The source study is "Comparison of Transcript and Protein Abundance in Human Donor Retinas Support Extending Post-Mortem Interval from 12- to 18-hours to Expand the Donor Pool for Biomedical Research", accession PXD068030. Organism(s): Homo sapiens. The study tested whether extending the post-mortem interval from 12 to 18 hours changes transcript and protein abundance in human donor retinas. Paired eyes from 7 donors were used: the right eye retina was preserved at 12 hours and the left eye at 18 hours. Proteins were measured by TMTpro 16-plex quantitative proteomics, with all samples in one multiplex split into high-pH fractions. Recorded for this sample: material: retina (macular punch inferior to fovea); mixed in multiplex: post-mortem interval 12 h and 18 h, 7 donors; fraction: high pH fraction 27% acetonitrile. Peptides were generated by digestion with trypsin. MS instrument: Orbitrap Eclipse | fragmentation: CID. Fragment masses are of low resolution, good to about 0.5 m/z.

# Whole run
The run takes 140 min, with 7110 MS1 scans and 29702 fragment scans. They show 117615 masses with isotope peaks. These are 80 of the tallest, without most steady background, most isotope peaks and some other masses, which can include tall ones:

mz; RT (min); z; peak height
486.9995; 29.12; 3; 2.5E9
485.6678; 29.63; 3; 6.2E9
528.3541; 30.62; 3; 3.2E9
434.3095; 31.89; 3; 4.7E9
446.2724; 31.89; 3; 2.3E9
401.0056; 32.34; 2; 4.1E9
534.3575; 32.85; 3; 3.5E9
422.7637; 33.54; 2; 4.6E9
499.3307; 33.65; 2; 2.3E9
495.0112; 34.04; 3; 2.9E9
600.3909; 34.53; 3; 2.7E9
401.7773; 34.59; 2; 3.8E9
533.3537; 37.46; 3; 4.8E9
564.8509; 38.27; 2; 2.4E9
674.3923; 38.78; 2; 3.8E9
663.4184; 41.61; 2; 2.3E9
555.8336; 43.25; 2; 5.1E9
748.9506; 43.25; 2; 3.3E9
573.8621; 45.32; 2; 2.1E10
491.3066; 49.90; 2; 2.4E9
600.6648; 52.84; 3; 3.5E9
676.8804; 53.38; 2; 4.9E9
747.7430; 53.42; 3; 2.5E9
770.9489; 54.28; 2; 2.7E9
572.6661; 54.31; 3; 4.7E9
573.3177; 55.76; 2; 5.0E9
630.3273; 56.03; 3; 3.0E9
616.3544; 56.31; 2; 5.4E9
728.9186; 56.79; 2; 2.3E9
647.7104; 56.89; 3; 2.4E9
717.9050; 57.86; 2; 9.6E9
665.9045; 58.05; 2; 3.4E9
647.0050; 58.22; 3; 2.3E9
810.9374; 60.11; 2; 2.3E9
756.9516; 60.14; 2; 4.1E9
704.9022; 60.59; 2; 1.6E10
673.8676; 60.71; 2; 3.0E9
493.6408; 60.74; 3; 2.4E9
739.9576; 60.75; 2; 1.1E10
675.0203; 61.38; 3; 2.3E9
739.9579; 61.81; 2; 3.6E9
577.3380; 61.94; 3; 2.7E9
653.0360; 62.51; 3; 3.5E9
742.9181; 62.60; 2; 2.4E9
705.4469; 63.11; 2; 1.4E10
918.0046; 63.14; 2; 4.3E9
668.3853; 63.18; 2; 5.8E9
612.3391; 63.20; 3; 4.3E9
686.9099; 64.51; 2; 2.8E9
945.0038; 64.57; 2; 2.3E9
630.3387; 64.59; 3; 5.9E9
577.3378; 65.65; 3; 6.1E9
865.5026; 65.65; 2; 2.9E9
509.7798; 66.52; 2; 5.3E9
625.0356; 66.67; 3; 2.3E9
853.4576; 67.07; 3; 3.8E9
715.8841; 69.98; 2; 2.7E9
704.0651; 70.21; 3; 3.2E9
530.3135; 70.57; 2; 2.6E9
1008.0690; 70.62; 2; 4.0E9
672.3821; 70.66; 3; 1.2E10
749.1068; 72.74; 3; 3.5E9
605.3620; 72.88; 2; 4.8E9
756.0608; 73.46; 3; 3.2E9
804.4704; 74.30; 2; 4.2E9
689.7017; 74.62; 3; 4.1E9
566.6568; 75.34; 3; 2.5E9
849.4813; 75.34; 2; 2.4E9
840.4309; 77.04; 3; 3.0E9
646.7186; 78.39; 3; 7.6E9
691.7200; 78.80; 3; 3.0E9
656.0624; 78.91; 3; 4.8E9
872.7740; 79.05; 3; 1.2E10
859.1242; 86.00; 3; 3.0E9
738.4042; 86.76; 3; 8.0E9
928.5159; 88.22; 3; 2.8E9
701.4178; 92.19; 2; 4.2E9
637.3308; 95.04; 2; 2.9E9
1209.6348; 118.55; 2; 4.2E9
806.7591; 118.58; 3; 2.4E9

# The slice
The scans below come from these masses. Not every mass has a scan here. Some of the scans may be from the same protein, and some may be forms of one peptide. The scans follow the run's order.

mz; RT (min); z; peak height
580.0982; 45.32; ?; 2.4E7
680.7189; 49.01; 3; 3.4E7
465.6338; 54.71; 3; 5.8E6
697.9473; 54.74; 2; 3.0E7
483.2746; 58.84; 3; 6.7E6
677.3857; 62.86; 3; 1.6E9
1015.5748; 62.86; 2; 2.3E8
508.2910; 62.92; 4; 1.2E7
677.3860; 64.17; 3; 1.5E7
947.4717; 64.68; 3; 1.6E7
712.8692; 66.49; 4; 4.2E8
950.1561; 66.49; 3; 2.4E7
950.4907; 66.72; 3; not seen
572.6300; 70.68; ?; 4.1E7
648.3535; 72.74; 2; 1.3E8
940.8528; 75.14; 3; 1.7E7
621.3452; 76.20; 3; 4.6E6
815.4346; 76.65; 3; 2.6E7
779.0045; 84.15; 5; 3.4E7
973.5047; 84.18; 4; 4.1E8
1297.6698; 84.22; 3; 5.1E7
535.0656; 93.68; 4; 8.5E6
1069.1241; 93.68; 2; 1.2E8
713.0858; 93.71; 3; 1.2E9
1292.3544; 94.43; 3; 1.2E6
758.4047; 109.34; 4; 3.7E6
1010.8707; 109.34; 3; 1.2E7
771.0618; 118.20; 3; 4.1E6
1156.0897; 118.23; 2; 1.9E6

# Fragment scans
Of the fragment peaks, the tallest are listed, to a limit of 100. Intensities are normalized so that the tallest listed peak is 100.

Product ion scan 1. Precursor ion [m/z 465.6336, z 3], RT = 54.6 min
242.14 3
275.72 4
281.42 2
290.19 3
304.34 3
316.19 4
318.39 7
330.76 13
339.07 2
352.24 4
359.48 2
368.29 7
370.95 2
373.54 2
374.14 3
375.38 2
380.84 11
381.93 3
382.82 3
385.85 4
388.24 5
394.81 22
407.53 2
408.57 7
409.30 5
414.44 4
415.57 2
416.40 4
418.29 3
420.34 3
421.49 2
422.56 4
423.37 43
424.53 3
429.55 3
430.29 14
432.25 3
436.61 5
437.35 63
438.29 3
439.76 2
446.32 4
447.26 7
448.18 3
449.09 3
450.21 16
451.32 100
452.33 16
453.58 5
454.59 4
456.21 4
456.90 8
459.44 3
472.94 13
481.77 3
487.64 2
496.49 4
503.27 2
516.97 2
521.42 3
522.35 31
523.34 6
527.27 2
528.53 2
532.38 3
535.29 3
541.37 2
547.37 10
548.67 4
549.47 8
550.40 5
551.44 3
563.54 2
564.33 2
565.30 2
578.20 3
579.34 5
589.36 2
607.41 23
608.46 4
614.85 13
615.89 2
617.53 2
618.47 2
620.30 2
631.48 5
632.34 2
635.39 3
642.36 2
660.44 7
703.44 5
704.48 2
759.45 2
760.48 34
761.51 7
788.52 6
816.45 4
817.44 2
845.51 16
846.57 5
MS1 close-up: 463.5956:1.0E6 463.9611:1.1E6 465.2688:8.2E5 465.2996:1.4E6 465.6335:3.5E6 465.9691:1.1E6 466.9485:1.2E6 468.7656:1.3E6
Best match: (+304.21)-LELQGVK(+304.21) [very high, 99%]
Assigned peaks: {"330.76": "b3++", "394.81": "b4++", "418.29": "b1", "423.37": "b5++", "451.32": "y1", "452.33": "y1 M+1", "472.94": "b6++", "547.37": "b2", "607.41": "y3", "608.46": "y3 M+1", "660.44": "b3", "788.52": "b4", "845.51": "b5", "846.57": "b5 M+1"}

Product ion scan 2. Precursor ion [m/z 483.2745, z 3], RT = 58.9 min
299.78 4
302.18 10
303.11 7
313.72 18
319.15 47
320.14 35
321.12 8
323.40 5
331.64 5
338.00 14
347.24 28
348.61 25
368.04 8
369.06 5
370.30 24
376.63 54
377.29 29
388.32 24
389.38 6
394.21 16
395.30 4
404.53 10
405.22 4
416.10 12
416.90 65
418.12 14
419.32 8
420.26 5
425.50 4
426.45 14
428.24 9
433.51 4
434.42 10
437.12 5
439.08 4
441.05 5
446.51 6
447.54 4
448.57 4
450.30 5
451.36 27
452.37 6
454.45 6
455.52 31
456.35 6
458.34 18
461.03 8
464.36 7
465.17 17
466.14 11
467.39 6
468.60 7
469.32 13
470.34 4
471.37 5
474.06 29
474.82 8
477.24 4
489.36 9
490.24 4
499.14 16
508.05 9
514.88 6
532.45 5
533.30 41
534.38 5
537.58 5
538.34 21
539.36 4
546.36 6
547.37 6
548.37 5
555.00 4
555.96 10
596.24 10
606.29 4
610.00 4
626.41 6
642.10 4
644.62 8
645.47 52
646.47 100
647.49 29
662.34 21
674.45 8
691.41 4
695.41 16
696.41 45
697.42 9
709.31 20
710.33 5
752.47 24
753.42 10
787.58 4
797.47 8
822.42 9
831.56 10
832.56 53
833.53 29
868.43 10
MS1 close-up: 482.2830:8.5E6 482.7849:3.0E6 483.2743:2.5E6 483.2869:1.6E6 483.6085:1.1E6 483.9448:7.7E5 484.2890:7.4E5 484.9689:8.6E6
Best match: (+304.21)-QDFTNSK(+304.21) [high, 85%] or other [very low, 15%]
Assigned peaks: {"377.29": "y4++", "451.36": "y1", "452.37": "y1 M+1", "455.52": "b5++", "538.34": "y2", "539.36": "y2 M+1", "695.41": "b3"}

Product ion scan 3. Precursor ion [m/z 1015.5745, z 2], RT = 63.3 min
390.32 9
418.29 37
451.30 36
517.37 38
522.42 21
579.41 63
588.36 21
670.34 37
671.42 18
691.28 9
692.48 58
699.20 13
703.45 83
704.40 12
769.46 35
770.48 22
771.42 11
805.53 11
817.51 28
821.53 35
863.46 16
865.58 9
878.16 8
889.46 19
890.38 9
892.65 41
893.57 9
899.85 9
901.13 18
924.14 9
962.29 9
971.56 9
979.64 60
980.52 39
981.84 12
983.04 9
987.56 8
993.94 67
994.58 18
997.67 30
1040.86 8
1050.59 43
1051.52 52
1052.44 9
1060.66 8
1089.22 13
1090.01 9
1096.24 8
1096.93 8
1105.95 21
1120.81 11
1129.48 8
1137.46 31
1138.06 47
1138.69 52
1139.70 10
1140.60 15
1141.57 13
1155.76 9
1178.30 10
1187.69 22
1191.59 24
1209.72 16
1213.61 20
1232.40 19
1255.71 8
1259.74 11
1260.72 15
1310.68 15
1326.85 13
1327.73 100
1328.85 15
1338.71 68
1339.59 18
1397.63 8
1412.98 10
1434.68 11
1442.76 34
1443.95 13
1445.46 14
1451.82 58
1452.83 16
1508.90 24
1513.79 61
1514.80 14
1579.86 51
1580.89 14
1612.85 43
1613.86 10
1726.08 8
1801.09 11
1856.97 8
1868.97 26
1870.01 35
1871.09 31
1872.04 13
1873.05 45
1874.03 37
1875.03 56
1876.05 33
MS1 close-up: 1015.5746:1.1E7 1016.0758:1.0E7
Best match: (+304.21)-LVADNYASAELGAK(+304.21) [very high, 99%]
Assigned peaks: {"390.32": "a1", "418.29": "b1", "451.30": "y1", "517.37": "b2", "522.42": "y2", "579.41": "y3", "588.36": "b3", "692.48": "y4", "703.45": "b4", "704.40": "b4 M+1", "817.51": "b5", "821.53": "y5", "892.65": "y6", "893.57": "y6 M+1", "979.64": "y7", "1050.59": "y8", "1051.52": "b7", "1052.44": "b7 M+1", "1138.69": "b8", "1139.70": "b8 M+1", "1191.59": "b9-H2O", "1209.72": "b9", "1213.61": "y9", "1310.68": "y10-NH3 or a10", "1327.73": "y10", "1328.85": "y10 M+1", "1338.71": "b10", "1339.59": "b10 M+1", "1434.68": "b11-NH3", "1442.76": "y11", "1443.95": "y11 M+1", "1451.82": "b11", "1452.83": "b11 M+1", "1508.90": "b12", "1513.79": "y12", "1514.80": "y12 M+1", "1579.86": "b13", "1580.89": "b13 M+1", "1612.85": "y13", "1613.86": "y13 M+1"}

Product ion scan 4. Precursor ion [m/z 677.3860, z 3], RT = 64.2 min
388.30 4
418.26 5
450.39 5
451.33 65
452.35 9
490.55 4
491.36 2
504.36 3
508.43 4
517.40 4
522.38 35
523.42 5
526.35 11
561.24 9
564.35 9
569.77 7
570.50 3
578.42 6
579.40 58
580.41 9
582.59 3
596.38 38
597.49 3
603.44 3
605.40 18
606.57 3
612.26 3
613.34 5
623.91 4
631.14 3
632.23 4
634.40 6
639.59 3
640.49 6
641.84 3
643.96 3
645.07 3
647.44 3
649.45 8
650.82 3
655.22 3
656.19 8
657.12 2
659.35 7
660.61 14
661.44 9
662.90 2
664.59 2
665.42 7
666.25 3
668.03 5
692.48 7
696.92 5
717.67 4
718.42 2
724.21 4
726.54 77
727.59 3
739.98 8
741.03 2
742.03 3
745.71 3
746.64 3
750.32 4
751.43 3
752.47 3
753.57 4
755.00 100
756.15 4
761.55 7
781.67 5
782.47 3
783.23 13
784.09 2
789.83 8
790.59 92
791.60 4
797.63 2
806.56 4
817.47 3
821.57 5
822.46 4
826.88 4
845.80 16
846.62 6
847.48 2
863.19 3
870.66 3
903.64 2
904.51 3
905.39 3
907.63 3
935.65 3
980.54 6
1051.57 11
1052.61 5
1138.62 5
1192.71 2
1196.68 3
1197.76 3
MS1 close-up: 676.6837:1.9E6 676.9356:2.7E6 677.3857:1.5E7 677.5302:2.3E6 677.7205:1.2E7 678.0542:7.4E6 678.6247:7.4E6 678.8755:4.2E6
The same neutral mass as scan 3, at another charge. The peaks in common include scan 3's b5, b7, b8, y1, y2, y3, y4 and y5.
Best match: (+304.21)-LVADNYASAELGAK(+304.21) [very high, 99%]
Assigned peaks: {"418.26": "b1", "451.33": "y1", "452.35": "y1 M+1", "522.38": "y2", "523.42": "y2 M+1", "579.40": "y3", "580.41": "y3 M+1", "596.38": "b9-H2O++", "605.40": "b9++", "692.48": "y4", "726.54": "b11++", "755.00": "b12++", "790.59": "b13++", "817.47": "b5", "821.57": "y5", "980.54": "b6", "1051.57": "b7", "1052.61": "b7 M+1", "1138.62": "b8"}

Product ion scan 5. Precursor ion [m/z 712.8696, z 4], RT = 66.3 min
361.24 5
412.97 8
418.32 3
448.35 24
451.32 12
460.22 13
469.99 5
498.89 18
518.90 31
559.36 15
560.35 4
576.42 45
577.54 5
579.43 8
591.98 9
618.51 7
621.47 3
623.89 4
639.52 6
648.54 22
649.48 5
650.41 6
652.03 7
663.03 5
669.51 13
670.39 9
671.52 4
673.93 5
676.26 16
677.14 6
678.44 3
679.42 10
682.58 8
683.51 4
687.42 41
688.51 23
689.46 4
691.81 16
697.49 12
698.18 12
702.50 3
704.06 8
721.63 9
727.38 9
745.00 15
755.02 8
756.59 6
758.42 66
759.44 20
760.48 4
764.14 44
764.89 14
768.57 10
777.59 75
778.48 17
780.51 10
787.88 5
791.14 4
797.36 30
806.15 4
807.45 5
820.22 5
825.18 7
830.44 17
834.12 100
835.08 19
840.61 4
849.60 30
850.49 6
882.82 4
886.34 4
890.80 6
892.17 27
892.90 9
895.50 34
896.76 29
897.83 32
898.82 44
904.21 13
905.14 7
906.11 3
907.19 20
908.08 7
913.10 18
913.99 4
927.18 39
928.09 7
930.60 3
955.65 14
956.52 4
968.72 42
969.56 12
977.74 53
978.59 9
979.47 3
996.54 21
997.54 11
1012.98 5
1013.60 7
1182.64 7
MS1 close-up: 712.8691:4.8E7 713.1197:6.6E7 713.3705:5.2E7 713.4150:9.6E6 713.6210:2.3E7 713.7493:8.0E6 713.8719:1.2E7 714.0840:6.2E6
Best match: (+304.21)-IYSRPDDSVSELWTHAQVVGER [very high, 99%]
Assigned peaks: {"361.24": "y3", "418.32": "b1", "448.35": "y8++", "460.22": "y4", "498.89": "y9++ or y13-H2O+++", "518.90": "b6++", "559.36": "y5", "560.35": "y5 M+1", "576.42": "b7++", "591.98": "y10++", "648.54": "y11++", "650.41": "b3-H2O", "669.51": "b9++ or y6-H2O", "687.42": "y6", "688.51": "y6 M+1", "758.42": "y7", "759.44": "y7 M+1", "764.14": "b17+++", "768.57": "b11-H2O++", "777.59": "b11++", "806.15": "y14++", "807.45": "b4-NH3", "830.44": "b19+++", "834.12": "b12++", "849.60": "y15++", "895.50": "y8", "907.19": "y16++", "927.18": "b13++", "968.72": "b14-H2O++", "977.74": "b14++", "996.54": "y9", "997.54": "y9 M+1", "1012.98": "y18++", "1182.64": "y10"}

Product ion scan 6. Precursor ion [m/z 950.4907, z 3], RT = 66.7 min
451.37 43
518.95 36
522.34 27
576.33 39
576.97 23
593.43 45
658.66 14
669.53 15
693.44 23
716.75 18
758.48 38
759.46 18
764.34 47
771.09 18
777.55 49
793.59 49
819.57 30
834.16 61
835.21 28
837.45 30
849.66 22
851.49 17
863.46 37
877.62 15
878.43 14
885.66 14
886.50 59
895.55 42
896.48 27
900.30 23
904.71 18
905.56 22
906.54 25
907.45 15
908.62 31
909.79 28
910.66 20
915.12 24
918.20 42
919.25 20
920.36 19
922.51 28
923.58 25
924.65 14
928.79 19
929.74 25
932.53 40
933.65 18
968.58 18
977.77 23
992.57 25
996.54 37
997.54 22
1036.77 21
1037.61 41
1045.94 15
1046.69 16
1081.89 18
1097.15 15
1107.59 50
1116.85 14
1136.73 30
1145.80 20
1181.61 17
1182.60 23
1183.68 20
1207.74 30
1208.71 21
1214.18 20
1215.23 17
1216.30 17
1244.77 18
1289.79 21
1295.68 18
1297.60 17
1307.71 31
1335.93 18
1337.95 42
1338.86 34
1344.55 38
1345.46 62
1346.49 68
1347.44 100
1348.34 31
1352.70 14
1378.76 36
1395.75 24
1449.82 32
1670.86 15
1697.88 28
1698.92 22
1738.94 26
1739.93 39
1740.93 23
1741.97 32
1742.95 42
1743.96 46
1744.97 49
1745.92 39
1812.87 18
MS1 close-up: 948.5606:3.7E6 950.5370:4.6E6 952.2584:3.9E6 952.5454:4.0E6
Best match: (+304.21)-IYSRPDDSVSELWTHAQVVGER as its M+1 isotope [very high, 99%]
Assigned peaks: {"518.95": "b6++", "576.33": "b7++", "669.53": "b9++ or y6-H2O", "758.48": "y7", "759.46": "y7 M+1", "764.34": "b17+++", "777.55": "b11++", "834.16": "b12++", "849.66": "y15++", "877.62": "y8-H2O", "895.55": "y8", "896.48": "y8 M+1", "918.20": "b13-H2O++", "968.58": "b14-H2O++", "977.77": "b14++", "996.54": "y9", "997.54": "y9 M+1", "1036.77": "b6", "1045.94": "b15++", "1081.89": "b16++", "1136.73": "b17-H2O++", "1145.80": "b17++", "1182.60": "y10", "1183.68": "y10 M+1", "1244.77": "b19++", "1295.68": "y11", "1337.95": "b21++ or b9", "1697.88": "y15", "1698.92": "y15 M+1", "1812.87": "y16"}

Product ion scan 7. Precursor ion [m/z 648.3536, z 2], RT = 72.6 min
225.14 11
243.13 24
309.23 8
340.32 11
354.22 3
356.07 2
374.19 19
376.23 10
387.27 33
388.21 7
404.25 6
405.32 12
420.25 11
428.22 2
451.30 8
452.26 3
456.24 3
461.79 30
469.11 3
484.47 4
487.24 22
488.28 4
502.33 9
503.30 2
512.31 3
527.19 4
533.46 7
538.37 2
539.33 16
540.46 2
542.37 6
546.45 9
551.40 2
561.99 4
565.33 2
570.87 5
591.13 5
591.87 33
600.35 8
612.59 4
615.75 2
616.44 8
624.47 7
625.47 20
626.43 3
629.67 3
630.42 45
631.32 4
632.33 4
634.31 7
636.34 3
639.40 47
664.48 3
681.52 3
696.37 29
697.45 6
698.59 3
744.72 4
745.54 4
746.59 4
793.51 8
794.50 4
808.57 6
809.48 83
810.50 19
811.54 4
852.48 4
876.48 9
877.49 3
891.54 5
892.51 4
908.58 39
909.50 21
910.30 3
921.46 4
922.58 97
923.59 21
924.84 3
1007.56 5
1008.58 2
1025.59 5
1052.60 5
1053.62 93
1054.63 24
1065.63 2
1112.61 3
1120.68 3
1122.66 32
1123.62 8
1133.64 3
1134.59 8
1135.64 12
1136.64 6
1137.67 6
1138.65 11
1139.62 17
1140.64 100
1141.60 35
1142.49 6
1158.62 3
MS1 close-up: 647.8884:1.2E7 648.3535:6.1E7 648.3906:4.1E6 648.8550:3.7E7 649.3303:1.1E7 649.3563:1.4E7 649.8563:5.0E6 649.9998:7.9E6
Best match: (+304.21)-DLYILMSH [very high, 99%]
Assigned peaks: {"225.14": "y2-H2O", "243.13": "y2", "374.19": "y3", "420.25": "b1", "487.24": "y4", "488.28": "y4 M+1", "533.46": "b2", "600.35": "y5", "639.40": "parent-H2O++", "696.37": "b3", "697.45": "b3 M+1", "809.48": "b4", "810.50": "b4 M+1", "876.48": "y7", "877.49": "y7 M+1", "922.58": "b5", "923.59": "b5 M+1", "1025.59": "a6", "1053.62": "b6", "1054.63": "b6 M+1", "1112.61": "a7", "1122.66": "b7-H2O", "1123.62": "b7-H2O M+1", "1140.64": "b7", "1141.60": "b7 M+1"}

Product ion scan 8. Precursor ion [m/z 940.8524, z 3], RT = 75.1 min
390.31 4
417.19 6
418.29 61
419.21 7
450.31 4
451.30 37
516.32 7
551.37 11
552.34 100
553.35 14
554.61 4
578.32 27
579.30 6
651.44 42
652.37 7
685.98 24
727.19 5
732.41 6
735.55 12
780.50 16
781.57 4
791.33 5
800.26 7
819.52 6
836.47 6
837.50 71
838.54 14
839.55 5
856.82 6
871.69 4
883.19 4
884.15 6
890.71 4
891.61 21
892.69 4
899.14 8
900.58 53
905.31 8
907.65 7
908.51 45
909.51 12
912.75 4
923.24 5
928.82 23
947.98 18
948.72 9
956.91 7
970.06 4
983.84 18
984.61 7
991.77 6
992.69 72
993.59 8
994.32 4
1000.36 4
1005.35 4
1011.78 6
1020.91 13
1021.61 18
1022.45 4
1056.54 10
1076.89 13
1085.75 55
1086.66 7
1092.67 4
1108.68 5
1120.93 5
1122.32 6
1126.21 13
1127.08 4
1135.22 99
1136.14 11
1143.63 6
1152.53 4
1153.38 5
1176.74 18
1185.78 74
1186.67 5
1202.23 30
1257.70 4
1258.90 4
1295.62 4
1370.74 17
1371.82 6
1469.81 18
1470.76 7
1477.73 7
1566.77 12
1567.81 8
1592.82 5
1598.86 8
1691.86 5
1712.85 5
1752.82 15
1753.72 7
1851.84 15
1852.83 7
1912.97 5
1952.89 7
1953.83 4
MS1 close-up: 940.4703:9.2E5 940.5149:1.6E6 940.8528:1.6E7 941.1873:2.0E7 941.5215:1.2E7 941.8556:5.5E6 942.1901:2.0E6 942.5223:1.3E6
Best match: (+304.21)-IC(+57.02)PGPVQSNIVENSLAGEVTK(+304.21) [very high, 99%]
Assigned peaks: {"390.31": "a1", "418.29": "b1", "451.30": "y1", "552.34": "y2", "553.35": "y2 M+1", "578.32": "b2", "579.30": "b2 M+1", "651.44": "y3", "652.37": "y3 M+1", "685.98": "b10++", "732.41": "b4", "735.55": "b11++", "780.50": "y4", "781.57": "y4 M+1", "819.52": "y5-H2O", "837.50": "y5", "838.54": "y5 M+1", "883.19": "y14++", "891.61": "b14-H2O++", "900.58": "b14++", "908.51": "y6", "909.51": "y6 M+1", "947.98": "b15-H2O++", "992.69": "b16++", "1020.91": "b17++", "1021.61": "y7", "1022.45": "y7 M+1", "1056.54": "b7", "1085.75": "b18++", "1108.68": "y8", "1122.32": "y19++", "1126.21": "b19-H2O++", "1135.22": "b19++", "1143.63": "b8", "1176.74": "b20-H2O++", "1185.78": "b20++", "1202.23": "y20++", "1257.70": "b9", "1370.74": "b10", "1371.82": "b10 M+1", "1469.81": "b11", "1470.76": "b11 M+1", "1598.86": "b12", "1712.85": "b13", "1912.97": "b15"}

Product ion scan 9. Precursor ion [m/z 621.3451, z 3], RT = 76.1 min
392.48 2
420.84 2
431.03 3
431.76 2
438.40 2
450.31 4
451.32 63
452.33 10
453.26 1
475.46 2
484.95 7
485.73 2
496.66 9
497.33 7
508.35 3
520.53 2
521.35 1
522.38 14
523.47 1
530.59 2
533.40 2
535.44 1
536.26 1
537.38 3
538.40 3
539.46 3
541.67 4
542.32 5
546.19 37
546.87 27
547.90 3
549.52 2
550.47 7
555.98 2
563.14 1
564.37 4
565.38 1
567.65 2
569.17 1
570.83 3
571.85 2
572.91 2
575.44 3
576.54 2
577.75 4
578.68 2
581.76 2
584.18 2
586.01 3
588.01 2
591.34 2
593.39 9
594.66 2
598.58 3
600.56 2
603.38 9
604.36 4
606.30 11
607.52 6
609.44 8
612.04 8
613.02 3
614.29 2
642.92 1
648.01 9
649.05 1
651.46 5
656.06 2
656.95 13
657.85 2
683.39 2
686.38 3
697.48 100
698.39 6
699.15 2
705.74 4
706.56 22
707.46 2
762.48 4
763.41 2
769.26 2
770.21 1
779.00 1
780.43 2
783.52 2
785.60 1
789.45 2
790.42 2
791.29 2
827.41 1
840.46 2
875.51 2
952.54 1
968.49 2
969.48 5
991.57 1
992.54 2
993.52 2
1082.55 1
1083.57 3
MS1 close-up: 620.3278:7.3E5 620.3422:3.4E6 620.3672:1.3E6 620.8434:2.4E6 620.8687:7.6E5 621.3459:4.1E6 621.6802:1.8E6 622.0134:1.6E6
Best match: (+304.21)-FDAMAELETVK(+304.21) [very high, 99%]
Assigned peaks: {"451.32": "y1", "550.47": "y2", "606.30": "b8++", "648.01": "b9-H2O++", "651.46": "y3", "656.95": "b9++", "697.48": "b10-H2O++", "706.56": "b10++", "762.48": "y4-H2O", "763.41": "y4-H2O M+1", "969.48": "b6"}

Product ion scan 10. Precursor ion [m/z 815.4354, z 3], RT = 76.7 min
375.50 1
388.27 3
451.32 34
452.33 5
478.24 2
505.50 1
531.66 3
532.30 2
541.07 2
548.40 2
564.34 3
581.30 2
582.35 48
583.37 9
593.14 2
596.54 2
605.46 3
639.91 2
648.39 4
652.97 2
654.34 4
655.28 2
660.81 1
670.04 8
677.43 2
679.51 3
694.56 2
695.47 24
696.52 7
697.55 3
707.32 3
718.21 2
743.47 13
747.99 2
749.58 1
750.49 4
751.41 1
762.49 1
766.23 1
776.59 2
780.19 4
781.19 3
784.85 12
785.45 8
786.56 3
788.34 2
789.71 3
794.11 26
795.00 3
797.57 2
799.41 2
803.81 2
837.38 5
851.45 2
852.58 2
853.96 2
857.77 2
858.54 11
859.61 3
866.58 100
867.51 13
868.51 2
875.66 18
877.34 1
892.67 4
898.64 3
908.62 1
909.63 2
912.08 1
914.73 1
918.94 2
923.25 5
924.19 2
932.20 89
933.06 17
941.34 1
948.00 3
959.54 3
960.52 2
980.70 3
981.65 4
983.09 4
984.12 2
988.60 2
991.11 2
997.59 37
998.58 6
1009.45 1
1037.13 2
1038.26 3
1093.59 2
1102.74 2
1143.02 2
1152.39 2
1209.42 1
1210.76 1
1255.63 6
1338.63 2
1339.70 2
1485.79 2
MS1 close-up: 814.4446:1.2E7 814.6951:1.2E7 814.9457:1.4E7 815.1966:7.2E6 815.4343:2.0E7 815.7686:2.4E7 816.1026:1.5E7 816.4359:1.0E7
Best match: (+304.21)-TSSVTAGTAEEFTYIMK(+304.21) [very high, 99%]
Assigned peaks: {"451.32": "y1", "452.33": "y1 M+1", "564.34": "y2-H2O", "582.35": "y2", "583.37": "y2 M+1", "605.46": "b10++", "670.04": "b11++", "679.51": "b4", "695.47": "y3", "696.52": "y3 M+1", "743.47": "b12++", "784.85": "b13-H2O++", "794.11": "b13++", "851.45": "b6", "858.54": "y4", "859.61": "y4 M+1", "866.58": "b14-H2O++", "875.66": "b14++", "932.20": "b15++", "959.54": "y5", "960.52": "y5 M+1", "997.59": "b16++"}

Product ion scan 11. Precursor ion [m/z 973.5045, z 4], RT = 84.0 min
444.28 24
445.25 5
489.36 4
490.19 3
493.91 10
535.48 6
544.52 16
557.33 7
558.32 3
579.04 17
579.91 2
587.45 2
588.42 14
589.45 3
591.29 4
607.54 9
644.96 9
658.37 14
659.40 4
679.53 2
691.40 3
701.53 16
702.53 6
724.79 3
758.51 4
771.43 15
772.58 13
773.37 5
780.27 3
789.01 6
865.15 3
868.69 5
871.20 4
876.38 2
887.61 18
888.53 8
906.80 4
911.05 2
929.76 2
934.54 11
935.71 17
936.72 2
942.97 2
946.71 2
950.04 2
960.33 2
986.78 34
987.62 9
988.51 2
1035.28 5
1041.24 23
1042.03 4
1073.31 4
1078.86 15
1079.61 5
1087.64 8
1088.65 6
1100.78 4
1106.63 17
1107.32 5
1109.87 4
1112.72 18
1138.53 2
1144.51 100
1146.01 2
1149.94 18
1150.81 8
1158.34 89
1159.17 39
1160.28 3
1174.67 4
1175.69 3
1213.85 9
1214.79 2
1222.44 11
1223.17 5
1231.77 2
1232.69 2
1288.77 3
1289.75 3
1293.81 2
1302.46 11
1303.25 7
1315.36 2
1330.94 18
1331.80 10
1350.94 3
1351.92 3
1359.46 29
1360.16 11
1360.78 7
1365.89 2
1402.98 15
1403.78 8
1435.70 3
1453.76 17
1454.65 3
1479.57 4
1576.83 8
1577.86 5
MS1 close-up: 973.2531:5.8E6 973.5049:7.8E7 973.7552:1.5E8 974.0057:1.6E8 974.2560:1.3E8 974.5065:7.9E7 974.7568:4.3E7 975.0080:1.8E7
Best match: (+304.21)-ALVIGEVTSGGC(+57.02)QPPQTYHVDDTNLYLTIPTAR [very high, 99%]
Assigned peaks: {"444.28": "y4", "445.25": "y4 M+1", "489.36": "b2", "493.91": "b7++", "544.52": "b8++", "557.33": "y5", "558.32": "y5 M+1", "588.42": "b3", "589.45": "b3 M+1", "644.96": "b11++", "658.37": "y6", "659.40": "y6 M+1", "701.53": "b4", "702.53": "b4 M+1", "758.51": "b5", "771.43": "y7", "887.61": "b6", "888.53": "b6 M+1", "934.54": "y8", "935.71": "y25+++", "950.04": "b16++", "986.78": "b7", "987.62": "b7 M+1", "1087.64": "b8", "1088.65": "b8 M+1", "1158.34": "y20++", "1174.67": "b9", "1175.69": "b9 M+1", "1222.44": "y21++", "1231.77": "b10", "1232.69": "b10 M+1", "1288.77": "b11", "1289.75": "b11 M+1", "1302.46": "y22++", "1315.36": "b22++", "1330.94": "y23++", "1359.46": "y24++", "1365.89": "b23++", "1402.98": "y25++", "1576.83": "b13", "1577.86": "b13 M+1"}

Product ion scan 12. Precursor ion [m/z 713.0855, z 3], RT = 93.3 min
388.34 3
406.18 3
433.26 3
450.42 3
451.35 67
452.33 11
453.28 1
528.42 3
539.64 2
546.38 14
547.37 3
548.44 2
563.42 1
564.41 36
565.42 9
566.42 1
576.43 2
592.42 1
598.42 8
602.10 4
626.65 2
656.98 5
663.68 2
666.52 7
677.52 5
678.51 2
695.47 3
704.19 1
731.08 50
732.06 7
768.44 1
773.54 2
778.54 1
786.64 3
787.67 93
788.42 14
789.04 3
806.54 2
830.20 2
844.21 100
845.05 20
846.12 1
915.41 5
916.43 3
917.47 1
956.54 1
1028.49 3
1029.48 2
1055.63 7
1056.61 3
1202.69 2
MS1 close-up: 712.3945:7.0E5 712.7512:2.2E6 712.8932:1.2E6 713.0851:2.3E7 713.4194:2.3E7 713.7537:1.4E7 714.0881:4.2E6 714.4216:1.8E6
Best match: (+304.21)-QIPSPEVFEELIK(+304.21) [very high, 99%]
Assigned peaks: {"433.26": "b1", "451.35": "y1", "452.33": "y1 M+1", "546.38": "b2", "564.41": "y2", "565.42": "y2 M+1", "602.10": "b8++", "666.52": "b9++", "677.52": "y3", "678.51": "y3 M+1", "695.47": "y9-H2O++", "731.08": "b10++", "787.67": "b11++", "788.42": "y11-NH3++ or y4-H2O", "806.54": "y4", "844.21": "b12++", "956.54": "b6", "1055.63": "b7", "1056.61": "b7 M+1", "1202.69": "b8"}

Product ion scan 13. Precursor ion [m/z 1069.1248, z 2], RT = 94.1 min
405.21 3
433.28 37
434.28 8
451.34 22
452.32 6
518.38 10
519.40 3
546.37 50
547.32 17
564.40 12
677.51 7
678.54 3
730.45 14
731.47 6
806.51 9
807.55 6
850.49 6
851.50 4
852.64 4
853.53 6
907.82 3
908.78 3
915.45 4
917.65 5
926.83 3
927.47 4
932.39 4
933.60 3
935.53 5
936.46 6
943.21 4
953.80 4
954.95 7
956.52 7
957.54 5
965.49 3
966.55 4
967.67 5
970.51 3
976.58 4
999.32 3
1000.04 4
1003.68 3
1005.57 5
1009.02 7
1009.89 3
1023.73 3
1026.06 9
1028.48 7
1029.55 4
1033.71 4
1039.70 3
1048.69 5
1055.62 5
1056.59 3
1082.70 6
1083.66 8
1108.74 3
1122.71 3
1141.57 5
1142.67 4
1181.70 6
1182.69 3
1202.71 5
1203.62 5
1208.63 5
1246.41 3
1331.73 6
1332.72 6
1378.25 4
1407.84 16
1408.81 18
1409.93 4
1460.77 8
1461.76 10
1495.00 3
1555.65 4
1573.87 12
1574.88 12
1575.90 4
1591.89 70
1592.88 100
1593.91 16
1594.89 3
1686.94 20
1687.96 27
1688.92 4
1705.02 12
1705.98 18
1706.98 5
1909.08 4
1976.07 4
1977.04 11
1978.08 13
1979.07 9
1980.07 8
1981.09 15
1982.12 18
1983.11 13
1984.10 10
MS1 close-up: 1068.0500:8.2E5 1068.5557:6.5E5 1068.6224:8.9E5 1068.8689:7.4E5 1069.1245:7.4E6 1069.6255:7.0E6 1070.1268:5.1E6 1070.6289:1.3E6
Same neutral mass as scan 12, at another charge. Recurring here: scan 12's b2, b6, b7, b8, y1, y2, y3 and y4.
Best match: (+304.21)-QIPSPEVFEELIK(+304.21) [very high, 99%]
Assigned peaks: {"405.21": "a1", "433.28": "b1", "451.34": "y1", "452.32": "y1 M+1", "518.38": "a2", "546.37": "b2", "547.32": "b2 M+1", "564.40": "y2", "677.51": "y3", "678.54": "y3 M+1", "730.45": "b4", "731.47": "b4 M+1", "806.51": "y4", "807.55": "y4 M+1", "917.65": "y5-H2O", "935.53": "y5", "956.52": "b6", "957.54": "b6 M+1", "1055.62": "b7", "1056.59": "b7 M+1", "1082.70": "y6", "1181.70": "y7", "1182.69": "y7 M+1", "1202.71": "b8", "1331.73": "b9", "1332.72": "b9 M+1", "1407.84": "y9", "1408.81": "y9 M+1", "1460.77": "b10", "1573.87": "b11", "1591.89": "y11", "1686.94": "b12", "1687.96": "y12-NH3", "1688.92": "y12-NH3 M+1", "1705.02": "y12"}

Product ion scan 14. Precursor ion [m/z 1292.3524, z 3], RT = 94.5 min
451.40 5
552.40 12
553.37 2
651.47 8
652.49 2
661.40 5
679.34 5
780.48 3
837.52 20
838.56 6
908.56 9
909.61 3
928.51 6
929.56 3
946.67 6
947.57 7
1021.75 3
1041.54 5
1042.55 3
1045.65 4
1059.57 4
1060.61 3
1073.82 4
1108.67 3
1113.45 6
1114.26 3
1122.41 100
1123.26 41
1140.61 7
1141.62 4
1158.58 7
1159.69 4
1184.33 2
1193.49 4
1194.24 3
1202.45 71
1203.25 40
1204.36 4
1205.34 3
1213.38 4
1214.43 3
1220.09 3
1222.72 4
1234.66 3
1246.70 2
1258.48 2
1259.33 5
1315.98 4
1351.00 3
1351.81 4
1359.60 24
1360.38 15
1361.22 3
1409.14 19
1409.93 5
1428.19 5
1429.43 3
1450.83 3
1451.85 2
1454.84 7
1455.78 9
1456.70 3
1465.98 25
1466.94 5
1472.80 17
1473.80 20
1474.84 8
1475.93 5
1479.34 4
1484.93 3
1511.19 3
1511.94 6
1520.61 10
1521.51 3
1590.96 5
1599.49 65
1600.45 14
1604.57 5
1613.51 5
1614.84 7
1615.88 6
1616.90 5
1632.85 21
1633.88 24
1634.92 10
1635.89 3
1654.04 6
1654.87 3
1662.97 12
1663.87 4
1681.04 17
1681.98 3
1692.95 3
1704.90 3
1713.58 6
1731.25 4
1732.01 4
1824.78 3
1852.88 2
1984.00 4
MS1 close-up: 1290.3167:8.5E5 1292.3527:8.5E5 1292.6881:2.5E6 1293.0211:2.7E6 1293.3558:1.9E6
Relative to scan 8, the neutral mass is about 1054.50 Da heavier. Recurring here: scan 8's y3, y4, y5, y6, y7, y8, y19++ and y20++. Moved by the same mass: scan 8's b1 to 1472.80 (b14 here), b2 to 1632.85 (b15 here).
Best match: TELATYPGIIVSNIC(+57.02)PGPVQSNIVENSLAGEVTK(+304.21) [very high, 99%]
Assigned peaks: {"451.40": "y1", "552.40": "y2", "553.37": "y2 M+1", "651.47": "y3", "652.49": "y3 M+1", "661.40": "b6-H2O", "679.34": "b6", "780.48": "y4", "837.52": "y5", "838.56": "y5 M+1", "908.56": "y6", "909.61": "y6 M+1", "928.51": "b9-H2O", "929.56": "b9-H2O M+1", "1021.75": "y7", "1041.54": "b10-H2O", "1042.55": "b10-H2O M+1", "1059.57": "b10", "1060.61": "b10 M+1", "1073.82": "y18++", "1108.67": "y8", "1122.41": "y19++", "1140.61": "b11-H2O", "1141.62": "b11-H2O M+1", "1158.58": "b11", "1159.69": "b11 M+1", "1202.45": "y20++", "1222.72": "y9", "1351.81": "y10", "1359.60": "b13 or y23++", "1409.14": "y24++", "1450.83": "y11", "1451.85": "y11 M+1", "1454.84": "b14-H2O", "1455.78": "b14-NH3", "1456.70": "b14-NH3 M+1", "1472.80": "b14", "1614.84": "b15-H2O", "1632.85": "b15", "1633.88": "b15 M+1"}

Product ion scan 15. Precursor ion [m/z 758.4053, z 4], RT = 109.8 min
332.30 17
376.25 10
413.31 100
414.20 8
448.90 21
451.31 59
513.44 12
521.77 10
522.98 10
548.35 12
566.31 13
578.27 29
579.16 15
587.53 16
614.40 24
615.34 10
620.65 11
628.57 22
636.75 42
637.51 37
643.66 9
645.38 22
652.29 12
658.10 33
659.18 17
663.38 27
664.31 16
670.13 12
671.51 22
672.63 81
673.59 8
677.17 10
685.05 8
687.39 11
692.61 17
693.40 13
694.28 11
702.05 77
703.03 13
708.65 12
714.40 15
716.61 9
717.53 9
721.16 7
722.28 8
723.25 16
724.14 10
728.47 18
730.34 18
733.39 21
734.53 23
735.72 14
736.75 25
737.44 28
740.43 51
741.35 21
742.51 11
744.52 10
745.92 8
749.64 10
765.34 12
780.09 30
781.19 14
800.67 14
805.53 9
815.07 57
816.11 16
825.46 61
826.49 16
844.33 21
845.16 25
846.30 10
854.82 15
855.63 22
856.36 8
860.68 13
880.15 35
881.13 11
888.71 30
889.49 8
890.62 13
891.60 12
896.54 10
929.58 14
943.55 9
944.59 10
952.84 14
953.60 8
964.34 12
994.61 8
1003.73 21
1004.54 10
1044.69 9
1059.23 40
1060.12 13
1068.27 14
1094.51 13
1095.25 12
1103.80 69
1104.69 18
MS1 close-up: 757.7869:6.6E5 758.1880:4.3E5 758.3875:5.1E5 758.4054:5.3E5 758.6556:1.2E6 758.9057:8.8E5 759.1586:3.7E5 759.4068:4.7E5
Best match: (+304.21)-LEWPLTEVAEGVFETEAPGGYK(+304.21) [very high, 99%]
Assigned peaks: {"413.31": "y5++", "451.31": "y1", "614.40": "y2", "615.34": "y2 M+1", "671.51": "y3", "672.63": "b9++", "702.05": "y10++", "728.47": "y4", "733.39": "b3", "780.09": "y12++", "815.07": "b12++", "825.46": "y5", "826.49": "y5 M+1", "880.15": "y14++", "888.71": "b13++", "896.54": "y6", "929.58": "y15++", "943.55": "b5", "1003.73": "b15++", "1044.69": "b6 or y17++", "1059.23": "b16-H2O++", "1068.27": "b16++", "1103.80": "b17++"}

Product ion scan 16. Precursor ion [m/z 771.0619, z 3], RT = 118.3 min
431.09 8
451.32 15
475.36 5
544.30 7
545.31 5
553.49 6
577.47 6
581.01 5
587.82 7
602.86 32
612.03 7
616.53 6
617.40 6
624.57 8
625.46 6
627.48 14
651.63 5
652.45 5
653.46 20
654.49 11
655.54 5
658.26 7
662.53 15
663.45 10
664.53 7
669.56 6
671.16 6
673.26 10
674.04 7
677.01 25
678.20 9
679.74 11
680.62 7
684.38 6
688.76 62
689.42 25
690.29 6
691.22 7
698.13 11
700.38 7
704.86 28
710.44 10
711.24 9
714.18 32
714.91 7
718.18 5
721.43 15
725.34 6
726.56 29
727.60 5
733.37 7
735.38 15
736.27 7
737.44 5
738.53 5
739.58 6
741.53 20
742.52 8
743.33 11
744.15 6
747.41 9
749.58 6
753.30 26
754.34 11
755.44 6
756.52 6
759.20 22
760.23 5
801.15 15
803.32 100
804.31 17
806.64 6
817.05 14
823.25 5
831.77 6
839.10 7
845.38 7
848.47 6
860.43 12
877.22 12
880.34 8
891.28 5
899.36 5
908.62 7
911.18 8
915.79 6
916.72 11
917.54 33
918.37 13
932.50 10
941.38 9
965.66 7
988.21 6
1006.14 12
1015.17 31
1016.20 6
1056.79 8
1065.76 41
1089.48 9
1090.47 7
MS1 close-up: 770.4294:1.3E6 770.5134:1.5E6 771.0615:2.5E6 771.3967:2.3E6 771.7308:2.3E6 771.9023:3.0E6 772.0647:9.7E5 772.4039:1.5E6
Best match: (+304.21)-SMVILTSSVTAGTAEEFTY [high, 90%]
Assigned peaks: {"602.86": "b9-H2O++", "662.53": "b10++", "698.13": "b11++", "726.56": "b12++", "735.38": "b4", "736.27": "b4 M+1", "759.20": "y6", "760.23": "y6 M+1", "848.47": "b5", "860.43": "y7", "877.22": "b15++", "917.54": "y8", "918.37": "y8 M+1", "1015.17": "b17++", "1056.79": "b18-H2O++", "1065.76": "b18++", "1089.48": "y10", "1090.47": "y10 M+1"}

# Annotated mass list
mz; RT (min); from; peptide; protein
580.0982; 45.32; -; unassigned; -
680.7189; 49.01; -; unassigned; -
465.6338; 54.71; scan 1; (+304.21)-LELQGVK(+304.21); GLOD4
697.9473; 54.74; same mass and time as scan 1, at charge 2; (+304.21)-LELQGVK(+304.21); GLOD4
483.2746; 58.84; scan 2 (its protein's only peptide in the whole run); (+304.21)-QDFTNSK(+304.21); MAML1 (rests on one peptide)
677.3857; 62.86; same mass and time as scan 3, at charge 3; (+304.21)-LVADNYASAELGAK(+304.21); RBP3
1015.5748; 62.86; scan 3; (+304.21)-LVADNYASAELGAK(+304.21); RBP3
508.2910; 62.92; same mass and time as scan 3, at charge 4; (+304.21)-LVADNYASAELGAK(+304.21); RBP3
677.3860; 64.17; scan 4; (+304.21)-LVADNYASAELGAK(+304.21); RBP3
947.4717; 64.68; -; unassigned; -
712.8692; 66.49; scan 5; (+304.21)-IYSRPDDSVSELWTHAQVVGER; RBP3
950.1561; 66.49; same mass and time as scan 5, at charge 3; (+304.21)-IYSRPDDSVSELWTHAQVVGER; RBP3
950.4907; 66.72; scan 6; (+304.21)-IYSRPDDSVSELWTHAQVVGER as its M+1 isotope; RBP3
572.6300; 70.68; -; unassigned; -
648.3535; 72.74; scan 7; (+304.21)-DLYILMSH; RBP3
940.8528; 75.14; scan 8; (+304.21)-IC(+57.02)PGPVQSNIVENSLAGEVTK(+304.21); DHRS7
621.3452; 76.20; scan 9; (+304.21)-FDAMAELETVK(+304.21); RBP3
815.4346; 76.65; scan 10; (+304.21)-TSSVTAGTAEEFTYIMK(+304.21); RBP3
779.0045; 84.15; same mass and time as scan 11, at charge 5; (+304.21)-ALVIGEVTSGGC(+57.02)QPPQTYHVDDTNLYLTIPTAR; RBP3
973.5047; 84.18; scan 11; (+304.21)-ALVIGEVTSGGC(+57.02)QPPQTYHVDDTNLYLTIPTAR; RBP3
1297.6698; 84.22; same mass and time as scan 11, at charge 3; (+304.21)-ALVIGEVTSGGC(+57.02)QPPQTYHVDDTNLYLTIPTAR; RBP3
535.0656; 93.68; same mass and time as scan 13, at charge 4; (+304.21)-QIPSPEVFEELIK(+304.21); RBP3
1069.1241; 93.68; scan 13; (+304.21)-QIPSPEVFEELIK(+304.21); RBP3
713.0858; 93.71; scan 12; (+304.21)-QIPSPEVFEELIK(+304.21); RBP3
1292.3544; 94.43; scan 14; TELATYPGIIVSNIC(+57.02)PGPVQSNIVENSLAGEVTK(+304.21); DHRS7
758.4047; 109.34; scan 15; (+304.21)-LEWPLTEVAEGVFETEAPGGYK(+304.21); GLOD4
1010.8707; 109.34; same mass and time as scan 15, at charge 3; (+304.21)-LEWPLTEVAEGVFETEAPGGYK(+304.21); GLOD4
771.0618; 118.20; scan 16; (+304.21)-SMVILTSSVTAGTAEEFTY; RBP3
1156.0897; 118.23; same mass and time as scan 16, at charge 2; (+304.21)-SMVILTSSVTAGTAEEFTY; RBP3

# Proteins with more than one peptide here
- Scans 1 and 15: 2 peptides of Glyoxalase domain-containing protein 4 (GLOD4, Q9HC38). These scans cover residues 118-139 and 199-205 of its 313 residues.
- Scans 3, 4, 5, 6, 7, 9, 10, 11, 12, 13 and 16: 8 peptides of Retinol-binding protein 3 (RBP3, P10745). These scans cover residues 748-758, 839-846, 947-960, 1018-1030, 1111-1132, 1138-1159 and 1164-1196 of its 1247 residues.
- Scans 8 and 14: 2 peptides of Dehydrogenase/reductase SDR family member 7 (DHRS7, Q9Y394). These scans cover residues 219-252 of its 339 residues.